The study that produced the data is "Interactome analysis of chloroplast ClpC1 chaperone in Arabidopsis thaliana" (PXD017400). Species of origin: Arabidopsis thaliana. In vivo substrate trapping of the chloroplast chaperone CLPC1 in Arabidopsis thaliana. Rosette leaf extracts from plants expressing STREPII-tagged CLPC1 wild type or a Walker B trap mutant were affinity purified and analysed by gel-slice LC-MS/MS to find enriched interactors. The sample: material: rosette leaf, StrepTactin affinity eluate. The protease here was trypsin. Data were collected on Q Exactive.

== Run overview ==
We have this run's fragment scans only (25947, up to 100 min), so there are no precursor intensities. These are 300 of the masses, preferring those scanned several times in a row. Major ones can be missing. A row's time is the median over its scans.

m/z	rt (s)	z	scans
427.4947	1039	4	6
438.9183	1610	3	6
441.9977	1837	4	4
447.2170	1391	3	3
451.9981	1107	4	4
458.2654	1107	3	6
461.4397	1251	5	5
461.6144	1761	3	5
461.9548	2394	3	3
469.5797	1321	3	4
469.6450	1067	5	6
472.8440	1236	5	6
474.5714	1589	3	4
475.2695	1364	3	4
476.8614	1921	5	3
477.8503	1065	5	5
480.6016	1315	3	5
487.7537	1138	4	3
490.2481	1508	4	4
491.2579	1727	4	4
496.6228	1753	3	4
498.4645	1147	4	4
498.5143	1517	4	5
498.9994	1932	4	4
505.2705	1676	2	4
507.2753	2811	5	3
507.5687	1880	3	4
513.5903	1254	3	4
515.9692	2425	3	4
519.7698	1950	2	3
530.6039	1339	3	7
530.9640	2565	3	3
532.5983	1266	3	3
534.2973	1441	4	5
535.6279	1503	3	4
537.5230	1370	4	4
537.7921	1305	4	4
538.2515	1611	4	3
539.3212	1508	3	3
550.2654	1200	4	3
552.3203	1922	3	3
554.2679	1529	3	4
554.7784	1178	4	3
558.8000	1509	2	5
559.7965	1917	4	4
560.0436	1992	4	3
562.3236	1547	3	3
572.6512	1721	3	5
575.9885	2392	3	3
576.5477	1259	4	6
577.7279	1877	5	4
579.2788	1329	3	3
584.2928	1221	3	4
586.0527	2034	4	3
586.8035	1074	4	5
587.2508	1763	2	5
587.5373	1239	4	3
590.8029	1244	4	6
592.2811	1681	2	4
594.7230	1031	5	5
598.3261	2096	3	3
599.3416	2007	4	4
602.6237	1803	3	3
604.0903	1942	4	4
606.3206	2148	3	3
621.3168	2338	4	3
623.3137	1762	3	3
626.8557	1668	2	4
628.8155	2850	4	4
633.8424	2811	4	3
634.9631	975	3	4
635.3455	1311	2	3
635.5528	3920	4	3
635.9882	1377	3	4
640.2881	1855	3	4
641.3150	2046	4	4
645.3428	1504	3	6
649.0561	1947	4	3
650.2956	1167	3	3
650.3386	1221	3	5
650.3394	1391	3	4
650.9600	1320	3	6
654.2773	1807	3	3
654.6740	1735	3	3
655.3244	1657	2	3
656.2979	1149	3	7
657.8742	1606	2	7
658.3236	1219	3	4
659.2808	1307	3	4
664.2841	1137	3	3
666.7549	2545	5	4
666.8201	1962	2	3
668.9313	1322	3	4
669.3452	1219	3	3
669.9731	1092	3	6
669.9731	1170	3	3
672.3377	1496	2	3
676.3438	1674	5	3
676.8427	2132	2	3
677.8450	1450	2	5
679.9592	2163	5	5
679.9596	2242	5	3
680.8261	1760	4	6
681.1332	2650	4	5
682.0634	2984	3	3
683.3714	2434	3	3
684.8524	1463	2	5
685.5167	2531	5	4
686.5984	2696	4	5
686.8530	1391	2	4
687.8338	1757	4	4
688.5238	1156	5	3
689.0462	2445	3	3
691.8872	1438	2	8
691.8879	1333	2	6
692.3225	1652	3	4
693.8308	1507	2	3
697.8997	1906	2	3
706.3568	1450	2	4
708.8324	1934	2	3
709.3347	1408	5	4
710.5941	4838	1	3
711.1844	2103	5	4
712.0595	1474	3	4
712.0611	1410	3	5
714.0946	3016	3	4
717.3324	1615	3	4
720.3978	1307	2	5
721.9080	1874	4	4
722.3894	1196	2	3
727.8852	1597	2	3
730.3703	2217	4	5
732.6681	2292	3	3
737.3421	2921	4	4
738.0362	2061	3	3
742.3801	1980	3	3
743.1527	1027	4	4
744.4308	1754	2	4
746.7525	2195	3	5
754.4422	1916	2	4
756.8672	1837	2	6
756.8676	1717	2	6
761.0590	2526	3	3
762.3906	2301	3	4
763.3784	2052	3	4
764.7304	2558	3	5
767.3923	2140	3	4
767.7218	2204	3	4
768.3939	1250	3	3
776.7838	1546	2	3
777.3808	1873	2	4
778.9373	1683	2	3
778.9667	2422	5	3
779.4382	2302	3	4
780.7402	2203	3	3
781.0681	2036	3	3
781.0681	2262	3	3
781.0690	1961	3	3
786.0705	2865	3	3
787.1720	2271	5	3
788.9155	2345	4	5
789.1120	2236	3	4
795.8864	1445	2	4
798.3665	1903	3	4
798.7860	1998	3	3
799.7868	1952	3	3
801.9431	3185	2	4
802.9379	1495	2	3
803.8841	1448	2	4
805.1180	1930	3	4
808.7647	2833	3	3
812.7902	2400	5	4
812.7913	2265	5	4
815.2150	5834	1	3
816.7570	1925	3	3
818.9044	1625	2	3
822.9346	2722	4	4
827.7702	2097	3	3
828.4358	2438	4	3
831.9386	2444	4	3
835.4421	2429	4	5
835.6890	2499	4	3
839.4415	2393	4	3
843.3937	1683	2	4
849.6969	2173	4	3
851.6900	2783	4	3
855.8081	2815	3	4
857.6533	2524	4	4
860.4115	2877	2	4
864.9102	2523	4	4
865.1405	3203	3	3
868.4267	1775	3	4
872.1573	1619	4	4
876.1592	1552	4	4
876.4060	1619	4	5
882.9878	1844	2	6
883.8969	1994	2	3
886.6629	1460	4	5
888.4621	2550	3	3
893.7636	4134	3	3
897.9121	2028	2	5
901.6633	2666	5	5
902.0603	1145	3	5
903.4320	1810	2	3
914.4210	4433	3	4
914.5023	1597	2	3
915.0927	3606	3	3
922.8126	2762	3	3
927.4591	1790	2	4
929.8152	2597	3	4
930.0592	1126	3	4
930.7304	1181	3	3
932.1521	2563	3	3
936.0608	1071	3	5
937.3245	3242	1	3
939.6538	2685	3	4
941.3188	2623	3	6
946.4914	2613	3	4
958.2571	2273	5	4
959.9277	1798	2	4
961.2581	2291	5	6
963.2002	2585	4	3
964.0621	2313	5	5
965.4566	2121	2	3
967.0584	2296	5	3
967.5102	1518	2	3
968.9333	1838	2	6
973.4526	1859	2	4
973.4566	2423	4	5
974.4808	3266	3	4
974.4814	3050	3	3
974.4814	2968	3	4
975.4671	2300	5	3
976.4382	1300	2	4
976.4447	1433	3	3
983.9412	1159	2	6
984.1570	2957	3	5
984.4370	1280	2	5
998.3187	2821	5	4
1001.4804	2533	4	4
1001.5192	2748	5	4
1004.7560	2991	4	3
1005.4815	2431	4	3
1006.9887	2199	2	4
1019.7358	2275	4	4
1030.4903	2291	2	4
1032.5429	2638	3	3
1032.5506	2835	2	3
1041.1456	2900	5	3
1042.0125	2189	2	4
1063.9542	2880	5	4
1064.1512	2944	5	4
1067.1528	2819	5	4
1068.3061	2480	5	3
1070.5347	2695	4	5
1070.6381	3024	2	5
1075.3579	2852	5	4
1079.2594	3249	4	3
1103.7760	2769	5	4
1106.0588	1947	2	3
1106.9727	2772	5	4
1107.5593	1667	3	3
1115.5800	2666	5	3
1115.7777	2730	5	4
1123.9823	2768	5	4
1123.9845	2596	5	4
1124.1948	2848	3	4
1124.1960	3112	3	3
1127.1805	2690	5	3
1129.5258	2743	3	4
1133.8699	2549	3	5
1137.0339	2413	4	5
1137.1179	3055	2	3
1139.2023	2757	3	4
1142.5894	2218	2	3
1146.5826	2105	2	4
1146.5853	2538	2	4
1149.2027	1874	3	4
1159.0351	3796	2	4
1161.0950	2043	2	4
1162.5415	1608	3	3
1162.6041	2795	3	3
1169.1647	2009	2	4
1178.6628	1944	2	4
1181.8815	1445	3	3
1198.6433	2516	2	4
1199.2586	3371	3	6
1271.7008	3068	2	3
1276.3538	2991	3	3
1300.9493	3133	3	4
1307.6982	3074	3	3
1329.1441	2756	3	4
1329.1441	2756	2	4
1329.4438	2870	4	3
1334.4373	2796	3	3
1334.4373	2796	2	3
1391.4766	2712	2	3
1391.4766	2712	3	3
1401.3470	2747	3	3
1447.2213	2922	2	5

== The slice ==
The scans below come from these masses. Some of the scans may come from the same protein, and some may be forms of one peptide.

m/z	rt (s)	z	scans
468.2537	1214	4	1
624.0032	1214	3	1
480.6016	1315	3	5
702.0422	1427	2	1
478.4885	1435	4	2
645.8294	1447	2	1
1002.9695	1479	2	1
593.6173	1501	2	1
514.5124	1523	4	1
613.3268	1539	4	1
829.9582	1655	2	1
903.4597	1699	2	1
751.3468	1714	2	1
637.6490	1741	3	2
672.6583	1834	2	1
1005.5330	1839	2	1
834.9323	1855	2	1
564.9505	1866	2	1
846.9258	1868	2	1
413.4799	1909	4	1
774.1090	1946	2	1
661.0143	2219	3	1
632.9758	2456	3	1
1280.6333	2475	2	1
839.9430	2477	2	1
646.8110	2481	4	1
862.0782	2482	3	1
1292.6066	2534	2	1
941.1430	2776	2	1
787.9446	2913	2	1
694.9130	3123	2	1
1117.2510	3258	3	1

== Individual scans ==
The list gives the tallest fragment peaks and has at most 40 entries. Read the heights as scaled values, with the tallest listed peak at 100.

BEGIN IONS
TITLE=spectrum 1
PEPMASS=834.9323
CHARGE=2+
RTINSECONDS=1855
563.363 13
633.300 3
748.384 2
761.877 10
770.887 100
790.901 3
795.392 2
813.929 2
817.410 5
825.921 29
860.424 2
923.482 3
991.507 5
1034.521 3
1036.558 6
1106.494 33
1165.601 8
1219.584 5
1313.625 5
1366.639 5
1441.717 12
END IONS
Candidate: ARFEELNMDLFRK
P(correct): 0.99
Source protein: Heat shock 70 kDa protein 1 (HSP70-1, P22953) (or a close relative)
Ions assigned:
| m/z | ion |
|---|---|
| 563.363 | y4 |
| 633.300 | b5 |
| 761.877 | b12²⁺ |
| 790.901 | y12-NH3²⁺ |
| 825.921 | precursor-H2O²⁺ |
| 860.424 | b7 |
| 923.482 | y7 |
| 1036.558 | y8 |
| 1106.494 | b9 |
| 1165.601 | y9 |
| 1219.584 | b10 |
| 1366.639 | b11 |
| 1441.717 | y11 |

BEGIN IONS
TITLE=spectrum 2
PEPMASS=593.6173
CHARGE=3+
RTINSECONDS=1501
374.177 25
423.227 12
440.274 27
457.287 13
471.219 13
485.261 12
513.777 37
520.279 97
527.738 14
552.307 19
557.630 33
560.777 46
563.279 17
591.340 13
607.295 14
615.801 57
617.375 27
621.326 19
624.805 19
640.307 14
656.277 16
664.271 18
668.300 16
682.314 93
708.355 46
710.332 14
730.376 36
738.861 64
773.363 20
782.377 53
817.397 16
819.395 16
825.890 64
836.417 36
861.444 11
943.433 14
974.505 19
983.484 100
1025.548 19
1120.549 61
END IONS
Candidate: GASSIDQHFQSTPFEK
P(correct): 0.99
Source protein: Glucose-6-phosphate isomerase, cytosolic (PGIC, P34795)
Ions assigned:
| m/z | ion |
|---|---|
| 423.227 | y3 |
| 520.279 | y4 |
| 527.738 | b10-NH3²⁺ |
| 560.777 | y9²⁺ |
| 615.801 | y10-H2O²⁺ |
| 621.326 | y5 |
| 624.805 | y10²⁺ |
| 682.314 | y11²⁺ |
| 708.355 | y6 |
| 738.861 | y12²⁺ |
| 773.363 | y13-H2O²⁺ |
| 782.377 | y13²⁺ |
| 819.395 | y7-NH3 |
| 825.890 | y14²⁺ |
| 836.417 | y7 |
| 943.433 | b9 |
| 983.484 | y8 |
| 1120.549 | y9 |

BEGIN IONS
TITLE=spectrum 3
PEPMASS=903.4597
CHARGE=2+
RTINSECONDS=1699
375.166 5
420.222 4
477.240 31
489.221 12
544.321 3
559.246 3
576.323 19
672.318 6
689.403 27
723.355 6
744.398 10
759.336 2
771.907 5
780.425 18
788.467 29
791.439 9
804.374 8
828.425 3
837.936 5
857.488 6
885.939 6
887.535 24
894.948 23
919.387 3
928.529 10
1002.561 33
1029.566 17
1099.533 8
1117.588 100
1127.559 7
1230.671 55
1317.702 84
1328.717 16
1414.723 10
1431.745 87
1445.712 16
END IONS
Candidate: MDKNSIDDVVLVGGSTR
P(correct): 0.99
Source protein: Heat shock 70 kDa protein 3 (HSP70-3, O65719)
Ions assigned:
| m/z | ion |
|---|---|
| 375.166 | b3 |
| 420.222 | y4 |
| 477.240 | y5 |
| 489.221 | b4 |
| 689.403 | y7 |
| 771.907 | y15-NH3²⁺ |
| 780.425 | y15²⁺ |
| 788.467 | y8 |
| 837.936 | y16²⁺ |
| 887.535 | y9 |
| 894.948 | precursor-NH3²⁺ |
| 919.387 | b8 |
| 1002.561 | y10 |
| 1117.588 | y11 |
| 1230.671 | y12 |
| 1317.702 | y13 |
| 1414.723 | y14-NH3 |
| 1431.745 | y14 |

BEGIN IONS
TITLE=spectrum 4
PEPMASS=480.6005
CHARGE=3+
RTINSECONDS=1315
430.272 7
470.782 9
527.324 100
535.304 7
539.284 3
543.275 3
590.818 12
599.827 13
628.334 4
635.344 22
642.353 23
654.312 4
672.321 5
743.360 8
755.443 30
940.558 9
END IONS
Candidate: IAGITALDTREKK and an aluminium ion in place of three protons (+23.958 Da), position not fixed by the fragments
P(correct): 0.30
Other candidates: other [0.70]
Source protein: Trafficking protein particle complex subunit 13 (AN1_LOCUS11328, A0A654F2Y3), if the peptide is right
Ions assigned:
| m/z | ion |
|---|---|
| 527.324 | b6 |
| 543.275 | y9²⁺ |
| 590.818 | y10-H2O²⁺ |
| 599.827 | y10²⁺ |
| 628.334 | y11²⁺ |
| 755.443 | b8 |

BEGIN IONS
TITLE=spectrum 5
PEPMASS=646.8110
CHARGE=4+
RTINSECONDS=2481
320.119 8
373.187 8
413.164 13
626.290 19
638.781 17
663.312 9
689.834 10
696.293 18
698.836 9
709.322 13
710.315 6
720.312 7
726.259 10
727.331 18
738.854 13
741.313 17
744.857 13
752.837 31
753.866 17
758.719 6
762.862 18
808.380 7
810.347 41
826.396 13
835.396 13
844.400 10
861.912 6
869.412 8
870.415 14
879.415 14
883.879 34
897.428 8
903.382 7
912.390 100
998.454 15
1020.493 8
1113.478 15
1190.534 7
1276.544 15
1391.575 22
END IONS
Candidate: SINPDEAVAYGAAVQGAILSGEGNEK and an aluminium ion in place of three protons (+23.958 Da), position not fixed by the fragments
P(correct): 0.40
Other candidates: other [0.60]
Source protein: Heat shock 70 kDa protein 1 (HSP70-1, P22953), if the peptide is right
Ions assigned:
| m/z | ion |
|---|---|
| 320.119 | y6-H2O²⁺ |
| 413.164 | int(PDEA) |
| 663.312 | y13²⁺ |
| 689.834 | y14-H2O²⁺ |
| 698.836 | y14²⁺ |
| 709.322 | b7-H2O |
| 726.259 | y7-H2O |
| 727.331 | b7 |
| 753.866 | y16-H2O²⁺ |
| 762.862 | y16²⁺ |
| 808.380 | b8-H2O |
| 826.396 | b8 |
| 835.396 | y17-H2O²⁺ |
| 844.400 | y17²⁺ |
| 879.415 | b9-H2O |
| 897.428 | b9 |
| 1020.493 | y21-H2O²⁺ |

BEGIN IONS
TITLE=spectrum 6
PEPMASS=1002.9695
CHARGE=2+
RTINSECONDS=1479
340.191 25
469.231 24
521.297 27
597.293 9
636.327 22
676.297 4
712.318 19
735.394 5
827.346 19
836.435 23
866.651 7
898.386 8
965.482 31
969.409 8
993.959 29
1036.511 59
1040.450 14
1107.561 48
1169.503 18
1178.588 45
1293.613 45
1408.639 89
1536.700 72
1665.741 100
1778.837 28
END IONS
Candidate: PEIEQDDAAAETVDSSTVK
P(correct): 0.99
Source protein: Conserved oligomeric Golgi complex subunit 4 (COG4, Q8L838)
Ions assigned:
| m/z | ion |
|---|---|
| 340.191 | b3 |
| 469.231 | b4 |
| 521.297 | y5 |
| 597.293 | b5 |
| 636.327 | y6 |
| 712.318 | b6 |
| 735.394 | y7 |
| 827.346 | b7 |
| 836.435 | y8 |
| 898.386 | b8 |
| 965.482 | y9 |
| 969.409 | b9 |
| 993.959 | precursor-H2O²⁺ |
| 1036.511 | y10 |
| 1040.450 | b10 |
| 1107.561 | y11 |
| 1169.503 | b11 |
| 1178.588 | y12 |
| 1293.613 | y13 |
| 1408.639 | y14 |
| 1536.700 | y15 |
| 1665.741 | y16 |
| 1778.837 | y17 |

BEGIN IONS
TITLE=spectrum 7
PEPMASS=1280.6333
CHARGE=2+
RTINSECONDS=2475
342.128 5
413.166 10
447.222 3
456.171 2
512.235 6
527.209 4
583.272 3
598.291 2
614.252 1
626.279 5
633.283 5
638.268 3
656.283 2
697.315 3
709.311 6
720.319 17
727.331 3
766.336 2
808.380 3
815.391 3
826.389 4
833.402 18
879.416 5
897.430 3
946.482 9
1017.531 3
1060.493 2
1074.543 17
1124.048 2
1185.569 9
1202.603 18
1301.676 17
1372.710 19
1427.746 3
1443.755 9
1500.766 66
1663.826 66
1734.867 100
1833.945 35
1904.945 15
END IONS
Candidate: SINPDEAVAYGAAVQGAILSGEGNEK
P(correct): 0.99
Source protein: Heat shock 70 kDa protein 1 (HSP70-1, P22953)
Ions assigned:
| m/z | ion |
|---|---|
| 342.128 | int(PDE) |
| 413.166 | int(PDEA) |
| 447.222 | y4 |
| 456.171 | int(NPDE) |
| 512.235 | int(PDEAV) |
| 583.272 | int(PDEAVA) |
| 633.283 | y6 |
| 638.268 | b6-H2O |
| 656.283 | b6 |
| 709.311 | b7-H2O |
| 720.319 | y7 |
| 727.331 | b7 |
| 808.380 | b8-H2O |
| 815.391 | y8-H2O |
| 826.389 | b8 |
| 833.402 | y8 |
| 879.416 | b9-H2O |
| 897.430 | b9 |
| 946.482 | y9 |
| 1017.531 | y10 |
| 1060.493 | b10 |
| 1074.543 | y11 |
| 1185.569 | y12-NH3 |
| 1202.603 | y12 |
| 1301.676 | y13 |
| 1372.710 | y14 |
| 1443.755 | y15 |
| 1500.766 | y16 |
| 1663.826 | y17 |
| 1734.867 | y18 |
| 1833.945 | y19 |
| 1904.945 | y20 |

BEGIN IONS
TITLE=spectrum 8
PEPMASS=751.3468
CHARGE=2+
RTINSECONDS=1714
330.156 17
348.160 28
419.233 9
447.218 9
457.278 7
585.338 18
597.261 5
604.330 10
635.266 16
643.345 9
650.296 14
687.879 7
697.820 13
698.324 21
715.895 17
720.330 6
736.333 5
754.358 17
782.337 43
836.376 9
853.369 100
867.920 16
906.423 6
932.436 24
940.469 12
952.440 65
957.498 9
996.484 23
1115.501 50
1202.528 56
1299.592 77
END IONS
Candidate: TTPSYVAFTDS(fo)ER
P(correct): 0.45
Other candidates: TTPSYVAFT(fo)DSER [0.40]; other [0.15]
The site of the modification is ambiguous.
Source protein: Heat shock 70 kDa protein 1 (HSP70-1, P22953) (or a close relative)
Ions assigned under the best match:
| m/z | ion |
|---|---|
| 419.233 | int(VAFT) |
| 635.266 | y5 |
| 650.296 | y11²⁺ |
| 782.337 | y6 |
| 853.369 | y7 |
| 952.440 | y8 |
| 1115.501 | y9 |
| 1202.528 | y10 |
| 1299.592 | y11 |

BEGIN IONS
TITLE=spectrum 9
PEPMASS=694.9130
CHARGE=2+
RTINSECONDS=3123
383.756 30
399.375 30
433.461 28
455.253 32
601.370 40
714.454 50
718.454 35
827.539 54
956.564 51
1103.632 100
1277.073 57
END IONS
Candidate: VSVFELLNNILK
P(correct): 0.90
Source protein: FGGY carbohydrate kinase domain-containing protein (C24_LOCUS19723, A0A5S9XZF4)
Ions assigned:
| m/z | ion |
|---|---|
| 601.370 | y5 |
| 714.454 | y6 |
| 827.539 | y7 |

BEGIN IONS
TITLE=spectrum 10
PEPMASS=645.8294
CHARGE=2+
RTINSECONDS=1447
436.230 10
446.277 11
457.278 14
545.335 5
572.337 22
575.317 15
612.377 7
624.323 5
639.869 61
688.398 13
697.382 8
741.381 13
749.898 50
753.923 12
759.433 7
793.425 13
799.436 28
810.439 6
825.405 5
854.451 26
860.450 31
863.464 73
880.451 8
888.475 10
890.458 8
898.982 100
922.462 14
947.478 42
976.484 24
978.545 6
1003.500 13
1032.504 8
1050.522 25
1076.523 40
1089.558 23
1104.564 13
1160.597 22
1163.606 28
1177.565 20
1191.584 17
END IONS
Candidate: LTESGDIETIGR
P(correct): 0.99
Source protein: Probable carotenoid cleavage dioxygenase 4, chloroplastic (CCD4, O49675)
Ions assigned:
| m/z | ion |
|---|---|
| 446.277 | y4 |
| 575.317 | y5 |
| 688.398 | y6 |
| 860.450 | y8 |
| 947.478 | y9 |
| 1076.523 | y10 |
| 1177.565 | y11 |

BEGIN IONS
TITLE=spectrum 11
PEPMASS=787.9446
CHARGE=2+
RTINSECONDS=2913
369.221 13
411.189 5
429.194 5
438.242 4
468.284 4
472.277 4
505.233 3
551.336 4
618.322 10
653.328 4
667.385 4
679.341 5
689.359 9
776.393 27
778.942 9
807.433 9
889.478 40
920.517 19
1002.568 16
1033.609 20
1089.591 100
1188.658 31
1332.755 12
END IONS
Candidate: TATLVSIISALADSGR
P(correct): 0.99
Source protein: Pentatricopeptide repeat-containing protein At5g42310, chloroplastic (CRP1, Q8L844)
Ions assigned:
| m/z | ion |
|---|---|
| 468.284 | b5-H2O |
| 505.233 | y5 |
| 618.322 | y6 |
| 689.359 | y7 |
| 776.393 | y8 |
| 778.942 | precursor-H2O²⁺ |
| 889.478 | y9 |
| 1002.568 | y10 |
| 1089.591 | y11 |
| 1188.658 | y12 |

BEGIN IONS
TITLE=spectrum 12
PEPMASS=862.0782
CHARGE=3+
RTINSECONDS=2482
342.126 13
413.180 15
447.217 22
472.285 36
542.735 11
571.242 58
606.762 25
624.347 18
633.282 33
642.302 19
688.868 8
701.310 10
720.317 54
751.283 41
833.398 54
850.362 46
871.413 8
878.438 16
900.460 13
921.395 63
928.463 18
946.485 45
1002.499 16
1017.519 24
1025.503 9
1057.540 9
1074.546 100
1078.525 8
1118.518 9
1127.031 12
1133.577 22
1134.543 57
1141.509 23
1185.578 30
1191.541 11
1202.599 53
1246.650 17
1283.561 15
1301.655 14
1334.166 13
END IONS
Candidate: SINPDEAVAYGAAVQGAILSGEGNEK with an aluminium ion in place of three protons (+23.958 Da); the site is not settled
P(correct): 0.40
Other candidates: other [0.60]
Source protein: Heat shock 70 kDa protein 1 (HSP70-1, P22953), if the peptide is right
Ions assigned:
| m/z | ion |
|---|---|
| 447.217 | y4 |
| 633.282 | y6 |
| 720.317 | y7 |
| 751.283 | b7 |
| 833.398 | y8 |
| 850.362 | b8 |
| 921.395 | b9 |
| 928.463 | y9-H2O |
| 946.485 | y9 |
| 1017.519 | y10 |
| 1074.546 | y11 |
| 1127.031 | y23-NH3²⁺ |
| 1185.578 | y12-NH3 |
| 1202.599 | y12 |
| 1283.561 | b13 |
| 1301.655 | y13 |

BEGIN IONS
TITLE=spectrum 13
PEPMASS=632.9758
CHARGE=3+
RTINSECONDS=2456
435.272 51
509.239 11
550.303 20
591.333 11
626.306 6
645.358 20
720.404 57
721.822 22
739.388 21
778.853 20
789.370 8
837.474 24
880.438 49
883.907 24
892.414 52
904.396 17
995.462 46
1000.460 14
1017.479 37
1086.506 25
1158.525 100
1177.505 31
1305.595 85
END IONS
Candidate: ININHFYDC(cam)LGDFIR
P(correct): 0.99
Source protein: Vesicle-fusing ATPase (NSF, Q9M0Y8)
Ions assigned:
| m/z | ion |
|---|---|
| 435.272 | y3 |
| 509.239 | b8²⁺ |
| 550.303 | y4 |
| 720.404 | y6 |
| 739.388 | b6 |
| 778.853 | y12²⁺ |
| 880.438 | y7 |
| 883.907 | y14-NH3²⁺ |
| 892.414 | y14²⁺ |
| 995.462 | y8 |
| 1000.460 | b8-NH3 |
| 1017.479 | b8 |
| 1158.525 | y9 |
| 1177.505 | b9 |
| 1305.595 | y10 |

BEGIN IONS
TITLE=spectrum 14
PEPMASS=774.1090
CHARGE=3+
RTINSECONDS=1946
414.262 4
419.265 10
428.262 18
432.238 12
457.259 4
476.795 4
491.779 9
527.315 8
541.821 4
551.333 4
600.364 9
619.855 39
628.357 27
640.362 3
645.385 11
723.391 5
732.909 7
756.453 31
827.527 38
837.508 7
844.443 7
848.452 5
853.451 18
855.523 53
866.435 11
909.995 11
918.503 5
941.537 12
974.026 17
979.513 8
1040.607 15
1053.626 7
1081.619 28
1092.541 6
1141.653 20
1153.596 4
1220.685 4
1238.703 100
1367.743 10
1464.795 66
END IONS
Candidate: none found

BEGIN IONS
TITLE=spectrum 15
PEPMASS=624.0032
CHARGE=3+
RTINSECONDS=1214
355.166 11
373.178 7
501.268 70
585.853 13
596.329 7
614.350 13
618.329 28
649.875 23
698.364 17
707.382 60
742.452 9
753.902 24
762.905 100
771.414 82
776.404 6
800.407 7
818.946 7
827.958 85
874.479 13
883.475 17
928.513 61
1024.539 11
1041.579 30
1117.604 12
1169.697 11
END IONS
Candidate: NTIQDEKIGEKLPAADK
P(correct): 0.99
Source protein: Heat shock 70 kDa protein 1 (HSP70-1, P22953)
Ions assigned:
| m/z | ion |
|---|---|
| 501.268 | y5 |
| 596.329 | y6-H2O |
| 614.350 | y6 |
| 618.329 | precursor-NH3³⁺ |
| 649.875 | y12²⁺ |
| 698.364 | y13-H2O²⁺ |
| 707.382 | y13²⁺ |
| 742.452 | y7 |
| 762.905 | y14-NH3²⁺ |
| 771.414 | y14²⁺ |
| 818.946 | y15-H2O²⁺ |
| 827.958 | y15²⁺ |
| 928.513 | y9 |
| 1041.579 | y10 |
| 1169.697 | y11 |

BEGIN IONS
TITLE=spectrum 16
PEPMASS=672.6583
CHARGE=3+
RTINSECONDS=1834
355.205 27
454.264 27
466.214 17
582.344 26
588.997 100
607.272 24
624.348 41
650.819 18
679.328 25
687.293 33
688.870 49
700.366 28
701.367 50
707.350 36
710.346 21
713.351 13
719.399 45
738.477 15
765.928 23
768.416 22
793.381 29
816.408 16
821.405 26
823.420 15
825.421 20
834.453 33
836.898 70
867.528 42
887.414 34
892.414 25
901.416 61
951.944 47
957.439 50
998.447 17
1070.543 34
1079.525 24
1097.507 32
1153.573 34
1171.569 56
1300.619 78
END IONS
Candidate: LTESGDIETIGRYDFDGK
P(correct): 0.99
Source protein: Probable carotenoid cleavage dioxygenase 4, chloroplastic (CCD4, O49675)
Ions assigned:
| m/z | ion |
|---|---|
| 650.819 | y11²⁺ |
| 707.350 | y12²⁺ |
| 793.381 | y14²⁺ |
| 836.898 | y15²⁺ |
| 892.414 | y16-H2O²⁺ |
| 901.416 | y16²⁺ |
| 951.944 | y17²⁺ |
| 957.439 | y8 |
| 1070.543 | y9 |
| 1153.573 | y10-H2O |
| 1171.569 | y10 |
| 1300.619 | y11 |

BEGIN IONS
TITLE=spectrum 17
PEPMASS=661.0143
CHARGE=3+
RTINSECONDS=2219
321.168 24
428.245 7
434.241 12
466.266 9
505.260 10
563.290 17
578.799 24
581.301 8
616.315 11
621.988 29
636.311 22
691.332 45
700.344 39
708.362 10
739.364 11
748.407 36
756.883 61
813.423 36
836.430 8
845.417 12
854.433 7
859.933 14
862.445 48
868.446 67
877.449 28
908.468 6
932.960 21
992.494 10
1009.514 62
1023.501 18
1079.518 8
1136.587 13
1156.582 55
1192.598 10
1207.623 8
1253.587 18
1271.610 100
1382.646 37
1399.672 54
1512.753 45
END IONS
Candidate: VQQLLQDFFNGKELC(pam)K
P(correct): 0.70
Other candidates: other [0.30]
Source protein: Heat shock 70 kDa protein 1 (HSP70-1, P22953) (or a close relative), if the peptide is right
Ions assigned:
| m/z | ion |
|---|---|
| 434.241 | y3 |
| 505.260 | y8²⁺ |
| 563.290 | y4 |
| 578.799 | y9²⁺ |
| 636.311 | y10²⁺ |
| 691.332 | y11-H2O²⁺ |
| 700.344 | y11²⁺ |
| 748.407 | y6 |
| 756.883 | y12²⁺ |
| 813.423 | y13²⁺ |
| 845.417 | y7-NH3 |
| 862.445 | y7 |
| 868.446 | y14-H2O²⁺ |
| 877.449 | y14²⁺ |
| 932.960 | y15-NH3²⁺ |
| 992.494 | y8-NH3 |
| 1009.514 | y8 |
| 1156.582 | y9 |
| 1253.587 | y10-H2O |
| 1271.610 | y10 |
| 1382.646 | y11-NH3 |
| 1399.672 | y11 |
| 1512.753 | y12 |

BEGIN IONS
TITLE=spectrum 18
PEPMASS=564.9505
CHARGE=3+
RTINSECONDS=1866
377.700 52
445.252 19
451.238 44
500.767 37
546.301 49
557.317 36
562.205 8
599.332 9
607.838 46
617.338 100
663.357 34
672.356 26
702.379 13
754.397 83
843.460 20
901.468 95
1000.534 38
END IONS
Candidate: EGYETLVFHATGVGGR
P(correct): 0.99
Source protein: AT5G66420 protein (At5g66420, Q9FJZ7)
Ions assigned:
| m/z | ion |
|---|---|
| 377.700 | y8²⁺ |
| 445.252 | y5 |
| 451.238 | y9²⁺ |
| 500.767 | y10²⁺ |
| 546.301 | y6 |
| 557.317 | y11²⁺ |
| 599.332 | y7-H2O |
| 607.838 | y12²⁺ |
| 617.338 | y7 |
| 663.357 | y13-H2O²⁺ |
| 672.356 | y13²⁺ |
| 754.397 | y8 |
| 901.468 | y9 |
| 1000.534 | y10 |

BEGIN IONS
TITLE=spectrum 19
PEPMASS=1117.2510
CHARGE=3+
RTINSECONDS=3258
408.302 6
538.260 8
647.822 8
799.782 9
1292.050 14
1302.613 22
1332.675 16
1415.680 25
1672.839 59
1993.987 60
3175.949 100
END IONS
Candidate: AISTSNISSVIAVLSYAGSLLGNDYHEALQQK
P(correct): 0.60
Other candidates: other [0.40]
Source protein: Conserved oligomeric Golgi complex subunit 4 (COG4, Q8L838), if the peptide is right
Ions assigned:
| m/z | ion |
|---|---|
| 1302.613 | y11 |
| 1415.680 | y12 |
| 1672.839 | y15 |
| 1993.987 | y18 |

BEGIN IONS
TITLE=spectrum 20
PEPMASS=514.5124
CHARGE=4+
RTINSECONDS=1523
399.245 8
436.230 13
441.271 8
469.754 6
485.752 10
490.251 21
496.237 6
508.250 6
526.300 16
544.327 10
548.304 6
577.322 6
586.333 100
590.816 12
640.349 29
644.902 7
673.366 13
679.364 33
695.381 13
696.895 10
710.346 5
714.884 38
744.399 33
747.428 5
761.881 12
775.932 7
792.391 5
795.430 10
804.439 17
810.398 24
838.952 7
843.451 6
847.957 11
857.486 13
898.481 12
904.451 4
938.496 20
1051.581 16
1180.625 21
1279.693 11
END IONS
Candidate: ASDSSGGTLVEIKDFGDTKK
P(correct): 0.99
Source protein: Phosphoglucan phosphatase LSF1, chloroplastic (LSF1, F4J117)
Ions assigned:
| m/z | ion |
|---|---|
| 469.754 | y8²⁺ |
| 526.300 | y9²⁺ |
| 548.304 | y5 |
| 590.816 | y10²⁺ |
| 640.349 | y11²⁺ |
| 695.381 | y6 |
| 696.895 | y12²⁺ |
| 747.428 | y13²⁺ |
| 775.932 | y14²⁺ |
| 792.391 | y7-H2O |
| 795.430 | y15-H2O²⁺ |
| 804.439 | y15²⁺ |
| 810.398 | y7 |
| 838.952 | y16-H2O²⁺ |
| 847.957 | y16²⁺ |
| 938.496 | y8 |
| 1051.581 | y9 |
| 1180.625 | y10 |
| 1279.693 | y11 |

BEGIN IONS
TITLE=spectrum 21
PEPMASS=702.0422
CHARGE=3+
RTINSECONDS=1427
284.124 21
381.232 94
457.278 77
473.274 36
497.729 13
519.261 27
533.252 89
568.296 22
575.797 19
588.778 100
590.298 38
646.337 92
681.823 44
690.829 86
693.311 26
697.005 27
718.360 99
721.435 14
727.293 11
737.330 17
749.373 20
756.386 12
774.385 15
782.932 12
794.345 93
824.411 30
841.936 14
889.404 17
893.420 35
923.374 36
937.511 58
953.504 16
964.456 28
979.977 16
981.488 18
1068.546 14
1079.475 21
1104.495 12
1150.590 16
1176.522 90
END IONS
Candidate: TPEQLQKENVSENLIPHK
P(correct): 0.90
Source protein: Glucose-6-phosphate isomerase, cytosolic (PGIC, P34795)
Ions assigned:
| m/z | ion |
|---|---|
| 381.232 | y3 |
| 575.797 | b10-NH3²⁺ |
| 721.435 | y6 |
| 749.373 | b13²⁺ |
| 937.511 | y8 |
| 953.504 | y16²⁺ |
| 1068.546 | b9 |
| 1150.590 | b10-NH3 |

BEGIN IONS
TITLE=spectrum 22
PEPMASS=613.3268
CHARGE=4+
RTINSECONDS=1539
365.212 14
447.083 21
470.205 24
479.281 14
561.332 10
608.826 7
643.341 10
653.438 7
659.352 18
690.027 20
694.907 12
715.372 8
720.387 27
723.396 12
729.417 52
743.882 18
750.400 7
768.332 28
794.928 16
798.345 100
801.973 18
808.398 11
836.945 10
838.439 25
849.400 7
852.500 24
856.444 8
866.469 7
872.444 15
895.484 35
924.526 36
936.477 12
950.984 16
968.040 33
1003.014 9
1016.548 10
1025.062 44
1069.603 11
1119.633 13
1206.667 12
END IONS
Candidate: WSQNSGSTTIGRPVIHPASVDLK
P(correct): 0.90
Source protein: Pyrophosphate--fructose 6-phosphate 1-phosphotransferase subunit alpha 2 (PFP-ALPHA2, Q9C9K3)
Ions assigned:
| m/z | ion |
|---|---|
| 365.212 | y7²⁺ |
| 561.332 | y5 |
| 608.826 | precursor-H2O⁴⁺ |
| 694.907 | y13²⁺ |
| 729.417 | y7 |
| 801.973 | y15²⁺ |
| 852.500 | y16²⁺ |
| 866.469 | y8 |
| 924.526 | y18²⁺ |
| 936.477 | b18-H2O²⁺ |
| 968.040 | y19²⁺ |
| 1016.548 | y20-NH3²⁺ |
| 1025.062 | y20²⁺ |

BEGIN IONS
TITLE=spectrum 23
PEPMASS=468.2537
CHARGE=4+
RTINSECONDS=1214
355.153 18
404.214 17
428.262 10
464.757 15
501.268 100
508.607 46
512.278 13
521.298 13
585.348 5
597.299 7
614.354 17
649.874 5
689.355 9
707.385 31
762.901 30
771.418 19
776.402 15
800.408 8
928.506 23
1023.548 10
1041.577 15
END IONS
The same neutral mass as scan 15, at another charge and at about the same time. The peaks in common include that scan's y5, y6, y9, y10, y12²⁺, y13²⁺ and y14²⁺.
Candidate: NTIQDEKIGEKLPAADK
P(correct): 0.99
Source protein: Heat shock 70 kDa protein 1 (HSP70-1, P22953)
Ions assigned:
| m/z | ion |
|---|---|
| 404.214 | y4 |
| 464.757 | y9²⁺ |
| 501.268 | y5 |
| 521.298 | y10²⁺ |
| 585.348 | y11²⁺ |
| 614.354 | y6 |
| 649.874 | y12²⁺ |
| 707.385 | y13²⁺ |
| 762.901 | y14-NH3²⁺ |
| 771.418 | y14²⁺ |
| 928.506 | y9 |
| 1041.577 | y10 |

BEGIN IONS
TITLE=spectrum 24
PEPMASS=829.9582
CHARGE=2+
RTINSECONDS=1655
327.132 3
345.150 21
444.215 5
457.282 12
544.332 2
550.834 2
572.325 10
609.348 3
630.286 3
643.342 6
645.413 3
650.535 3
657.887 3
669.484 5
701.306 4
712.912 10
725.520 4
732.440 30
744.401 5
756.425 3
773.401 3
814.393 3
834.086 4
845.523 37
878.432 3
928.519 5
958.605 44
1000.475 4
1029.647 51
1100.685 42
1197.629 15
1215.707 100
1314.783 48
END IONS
Candidate: SEQVDAALLSTQLKR
P(correct): 0.99
Source protein: Vesicle-fusing ATPase (NSF, Q9M0Y8)
Ions assigned:
| m/z | ion |
|---|---|
| 327.132 | b3-H2O |
| 444.215 | b4 |
| 550.834 | y10²⁺ |
| 645.413 | y5 |
| 657.887 | y12²⁺ |
| 701.306 | b7 |
| 712.912 | y13-H2O²⁺ |
| 732.440 | y6 |
| 814.393 | b8 |
| 845.523 | y7 |
| 958.605 | y8 |
| 1029.647 | y9 |
| 1100.685 | y10 |
| 1215.707 | y11 |
| 1314.783 | y12 |

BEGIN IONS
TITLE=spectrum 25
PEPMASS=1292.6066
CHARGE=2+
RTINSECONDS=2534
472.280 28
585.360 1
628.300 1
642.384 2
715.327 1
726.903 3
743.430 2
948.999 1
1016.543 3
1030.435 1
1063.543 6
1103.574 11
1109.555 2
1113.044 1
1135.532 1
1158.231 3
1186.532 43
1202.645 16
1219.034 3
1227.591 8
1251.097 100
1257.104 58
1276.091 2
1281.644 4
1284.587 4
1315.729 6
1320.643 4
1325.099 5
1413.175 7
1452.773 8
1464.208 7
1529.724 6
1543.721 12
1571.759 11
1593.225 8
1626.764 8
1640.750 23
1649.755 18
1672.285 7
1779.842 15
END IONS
Candidate: no peptide assigned

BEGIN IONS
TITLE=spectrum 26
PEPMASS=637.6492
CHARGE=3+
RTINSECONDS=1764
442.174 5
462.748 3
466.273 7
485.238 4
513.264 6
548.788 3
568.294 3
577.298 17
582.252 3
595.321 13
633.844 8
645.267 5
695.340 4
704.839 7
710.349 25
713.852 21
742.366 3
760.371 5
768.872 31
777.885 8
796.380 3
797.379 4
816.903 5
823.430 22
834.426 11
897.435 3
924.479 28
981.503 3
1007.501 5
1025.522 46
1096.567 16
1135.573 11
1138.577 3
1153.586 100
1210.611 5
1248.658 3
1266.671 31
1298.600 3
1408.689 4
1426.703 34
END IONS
Candidate: NIESKEGQGEEYIKMR
P(correct): 0.90
Source protein: Uncharacterized protein (Q56X70)
Ions assigned:
| m/z | ion |
|---|---|
| 513.264 | y8²⁺ |
| 568.294 | y9-H2O²⁺ |
| 577.298 | y9²⁺ |
| 777.885 | y13²⁺ |
| 1007.501 | y8-H2O |
| 1025.522 | y8 |
| 1135.573 | y9-H2O |
| 1153.586 | y9 |
| 1210.611 | y10 |

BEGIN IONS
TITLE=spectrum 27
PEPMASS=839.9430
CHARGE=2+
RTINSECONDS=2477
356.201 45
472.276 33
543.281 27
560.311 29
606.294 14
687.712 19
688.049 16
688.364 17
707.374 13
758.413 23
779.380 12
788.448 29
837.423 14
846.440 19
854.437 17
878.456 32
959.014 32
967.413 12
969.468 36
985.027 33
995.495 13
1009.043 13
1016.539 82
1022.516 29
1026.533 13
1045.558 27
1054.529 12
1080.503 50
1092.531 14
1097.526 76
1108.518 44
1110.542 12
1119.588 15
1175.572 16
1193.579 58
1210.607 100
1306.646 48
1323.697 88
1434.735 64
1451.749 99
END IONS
Candidate: VQQLLQDFFNGKEL
P(correct): 0.99
Source protein: Heat shock 70 kDa protein 1 (HSP70-1, P22953) (or a close relative)
Ions assigned:
| m/z | ion |
|---|---|
| 543.281 | y5-NH3 |
| 560.311 | y5 |
| 707.374 | y6 |
| 837.423 | y7-NH3 |
| 854.437 | y7 |
| 969.468 | y8 |
| 1080.503 | y9-NH3 |
| 1097.526 | y9 |
| 1119.588 | b9 |
| 1193.579 | y10-NH3 |
| 1210.607 | y10 |
| 1306.646 | y11-NH3 |
| 1323.697 | y11 |
| 1434.735 | y12-NH3 |
| 1451.749 | y12 |

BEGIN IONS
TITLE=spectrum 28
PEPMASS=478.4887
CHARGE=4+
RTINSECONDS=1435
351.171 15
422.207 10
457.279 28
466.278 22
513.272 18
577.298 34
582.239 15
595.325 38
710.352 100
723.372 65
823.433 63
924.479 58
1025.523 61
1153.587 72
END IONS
The same neutral mass as scan 26, at another charge, but 5 min earlier. Shared peaks include scan 26's y8, y9 and y9²⁺.
Candidate: NIESKEGQGEEYIKMR
P(correct): 0.60
Other candidates: other [0.40]
Source protein: Uncharacterized protein (Q56X70), if the peptide is right
Ions assigned:
| m/z | ion |
|---|---|
| 351.171 | b6²⁺ |
| 577.298 | y9²⁺ |
| 1025.523 | y8 |
| 1153.587 | y9 |

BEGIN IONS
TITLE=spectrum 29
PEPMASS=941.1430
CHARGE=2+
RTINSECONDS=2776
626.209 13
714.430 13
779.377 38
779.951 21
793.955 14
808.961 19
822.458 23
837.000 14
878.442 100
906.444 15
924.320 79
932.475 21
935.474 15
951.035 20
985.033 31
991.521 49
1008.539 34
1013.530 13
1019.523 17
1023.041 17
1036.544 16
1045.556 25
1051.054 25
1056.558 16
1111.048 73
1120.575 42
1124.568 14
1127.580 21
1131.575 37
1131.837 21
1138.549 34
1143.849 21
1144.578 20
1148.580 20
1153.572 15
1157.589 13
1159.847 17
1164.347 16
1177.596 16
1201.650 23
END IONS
Candidate: not identified

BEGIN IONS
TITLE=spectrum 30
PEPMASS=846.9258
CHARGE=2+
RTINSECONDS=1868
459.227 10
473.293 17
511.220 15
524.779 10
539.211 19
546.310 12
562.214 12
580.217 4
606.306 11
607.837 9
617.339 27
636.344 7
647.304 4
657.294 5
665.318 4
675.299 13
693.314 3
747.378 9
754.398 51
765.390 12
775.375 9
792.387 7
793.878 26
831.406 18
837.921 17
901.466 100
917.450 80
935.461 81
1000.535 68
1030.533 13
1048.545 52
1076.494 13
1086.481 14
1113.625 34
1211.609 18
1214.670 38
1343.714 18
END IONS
Same neutral mass as scan 18, in a different charge state and at about the same time. The peaks in common include scan 18's y7, y8, y9, y10 and y12²⁺.
Candidate: EGYETLVFHATGVGGR
P(correct): 0.99
Source protein: AT5G66420 protein (At5g66420, Q9FJZ7)
Ions assigned:
| m/z | ion |
|---|---|
| 562.214 | b5-H2O |
| 607.837 | y12²⁺ |
| 617.339 | y7 |
| 665.318 | a6 |
| 675.299 | b6-H2O |
| 693.314 | b6 |
| 754.398 | y8 |
| 792.387 | b7 |
| 837.921 | precursor-H2O²⁺ |
| 901.466 | y9 |
| 1000.535 | y10 |
| 1113.625 | y11 |
| 1214.670 | y12 |
| 1343.714 | y13 |

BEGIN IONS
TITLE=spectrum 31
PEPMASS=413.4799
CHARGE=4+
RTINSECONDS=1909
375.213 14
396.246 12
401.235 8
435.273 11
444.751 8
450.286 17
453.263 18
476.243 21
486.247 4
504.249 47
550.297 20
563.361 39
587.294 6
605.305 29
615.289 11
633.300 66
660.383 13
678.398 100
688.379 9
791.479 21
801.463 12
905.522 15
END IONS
Candidate: ARFEELNIDLFRK
P(correct): 0.99
Source protein: Heat shock 70 kDa protein 3 (HSP70-3, O65719)
Ions assigned:
| m/z | ion |
|---|---|
| 375.213 | b3 |
| 396.246 | y6²⁺ |
| 444.751 | y7-NH3²⁺ |
| 450.286 | y3 |
| 453.263 | y7²⁺ |
| 486.247 | b4-H2O |
| 504.249 | b4 |
| 563.361 | y4 |
| 605.305 | a5 |
| 615.289 | b5-H2O |
| 633.300 | b5 |
| 660.383 | y5-H2O |
| 678.398 | y5 |
| 791.479 | y6 |
| 905.522 | y7 |

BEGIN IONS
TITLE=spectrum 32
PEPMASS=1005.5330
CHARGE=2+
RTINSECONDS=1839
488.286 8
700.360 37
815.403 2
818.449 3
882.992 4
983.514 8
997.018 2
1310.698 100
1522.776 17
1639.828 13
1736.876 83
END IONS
Candidate: TIRPGLVELSEDPDVDVR
P(correct): 0.90
Source protein: Serine/threonine-protein phosphatase 2A 65 kDa regulatory subunit A beta isoform (PP2AA2, Q38950)
Ions assigned:
| m/z | ion |
|---|---|
| 488.286 | y4 |
| 700.360 | y6 |
| 815.403 | y7 |
| 997.018 | precursor-NH3²⁺ |
| 1310.698 | b12 |
| 1522.776 | b14 |
| 1639.828 | y15 |
| 1736.876 | b16 |

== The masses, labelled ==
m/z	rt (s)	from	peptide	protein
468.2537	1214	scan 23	NTIQDEKIGEKLPAADK	HSP70-1
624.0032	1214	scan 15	NTIQDEKIGEKLPAADK	HSP70-1
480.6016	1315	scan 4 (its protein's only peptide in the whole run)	IAGITALDTREKK with an aluminium ion in place of three protons (+23.958 Da) (unlocalised) (only a guess)	Trafficking protein particle complex subunit 13 (A0A654F2Y3), if the peptide is right (rests on one peptide)
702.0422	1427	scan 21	TPEQLQKENVSENLIPHK	PGIC
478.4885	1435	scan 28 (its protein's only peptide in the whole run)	NIESKEGQGEEYIKMR (uncertain)	Uncharacterized protein (Q56X70), if the peptide is right (rests on one peptide)
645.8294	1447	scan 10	LTESGDIETIGR	CCD4
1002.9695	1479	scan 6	PEIEQDDAAAETVDSSTVK	COG4
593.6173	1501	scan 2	GASSIDQHFQSTPFEK	PGIC
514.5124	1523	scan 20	ASDSSGGTLVEIKDFGDTKK	LSF1
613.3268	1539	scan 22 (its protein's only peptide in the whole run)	WSQNSGSTTIGRPVIHPASVDLK	PFP-ALPHA2 (rests on one peptide)
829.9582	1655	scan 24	SEQVDAALLSTQLKR	NSF
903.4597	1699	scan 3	MDKNSIDDVVLVGGSTR	HSP70-3
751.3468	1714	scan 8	TTPSYVAFTDS(fo)ER (site uncertain)	HSP70-1 (or a close relative)
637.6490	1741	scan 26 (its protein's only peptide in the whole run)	NIESKEGQGEEYIKMR	Uncharacterized protein (Q56X70) (rests on one peptide)
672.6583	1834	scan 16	LTESGDIETIGRYDFDGK	CCD4
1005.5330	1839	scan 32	TIRPGLVELSEDPDVDVR	PP2AA2
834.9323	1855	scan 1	ARFEELNMDLFRK	HSP70-1 (or a close relative)
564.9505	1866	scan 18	EGYETLVFHATGVGGR	AT5G66420 protein (Q9FJZ7)
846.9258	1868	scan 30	EGYETLVFHATGVGGR	AT5G66420 protein (Q9FJZ7)
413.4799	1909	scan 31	ARFEELNIDLFRK	HSP70-3
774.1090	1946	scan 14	unknown	-
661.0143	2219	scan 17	VQQLLQDFFNGKELC(pam)K (uncertain)	HSP70-1 (or a close relative), if the peptide is right
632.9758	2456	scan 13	ININHFYDC(cam)LGDFIR	NSF
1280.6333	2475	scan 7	SINPDEAVAYGAAVQGAILSGEGNEK	HSP70-1
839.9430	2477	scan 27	VQQLLQDFFNGKEL	HSP70-1 (or a close relative)
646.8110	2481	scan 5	SINPDEAVAYGAAVQGAILSGEGNEK with an aluminium ion in place of three protons (+23.958 Da); the site is not settled (only a guess)	HSP70-1, if the peptide is right
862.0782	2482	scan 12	SINPDEAVAYGAAVQGAILSGEGNEK, carrying an aluminium ion in place of three protons (+23.958 Da) at an undetermined site (only a guess)	HSP70-1, if the peptide is right
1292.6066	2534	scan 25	unknown	-
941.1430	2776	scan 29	unknown	-
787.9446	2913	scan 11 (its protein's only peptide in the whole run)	TATLVSIISALADSGR	CRP1 (rests on one peptide)
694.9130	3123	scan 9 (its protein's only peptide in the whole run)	VSVFELLNNILK	FGGY carbohydrate kinase domain-containing protein (A0A5S9XZF4) (rests on one peptide)
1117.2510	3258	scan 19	AISTSNISSVIAVLSYAGSLLGNDYHEALQQK (uncertain)	COG4, if the peptide is right

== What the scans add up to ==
- Scans 1, 7, 8, 15, 23 and 27: 5 peptides of Heat shock 70 kDa protein 1 (HSP70-1, P22953). These scans cover residues 40-52, 306-318, 352-365, 368-393 and 557-573 of its 651 residues. 3 of the peptides could also come from a close relative. Scans 5, 12 and 17 may belong here too.
- Scans 2 and 21: 2 peptides of Glucose-6-phosphate isomerase, cytosolic (PGIC, P34795). These scans cover residues 302-317 and 447-464 of its 560 residues.
- Scans 3 and 31: 2 peptides of Heat shock 70 kDa protein 3 (HSP70-3, O65719). These scans cover residues 306-318 and 332-348 of its 649 residues.
- Scans 10 and 16: 2 peptides of Probable carotenoid cleavage dioxygenase 4, chloroplastic (CCD4, O49675). These scans cover residues 262-279 of its 595 residues.
- Scans 13 and 24: 2 peptides of Vesicle-fusing ATPase (NSF, Q9M0Y8). These scans cover residues 116-130 and 725-739 of its 742 residues.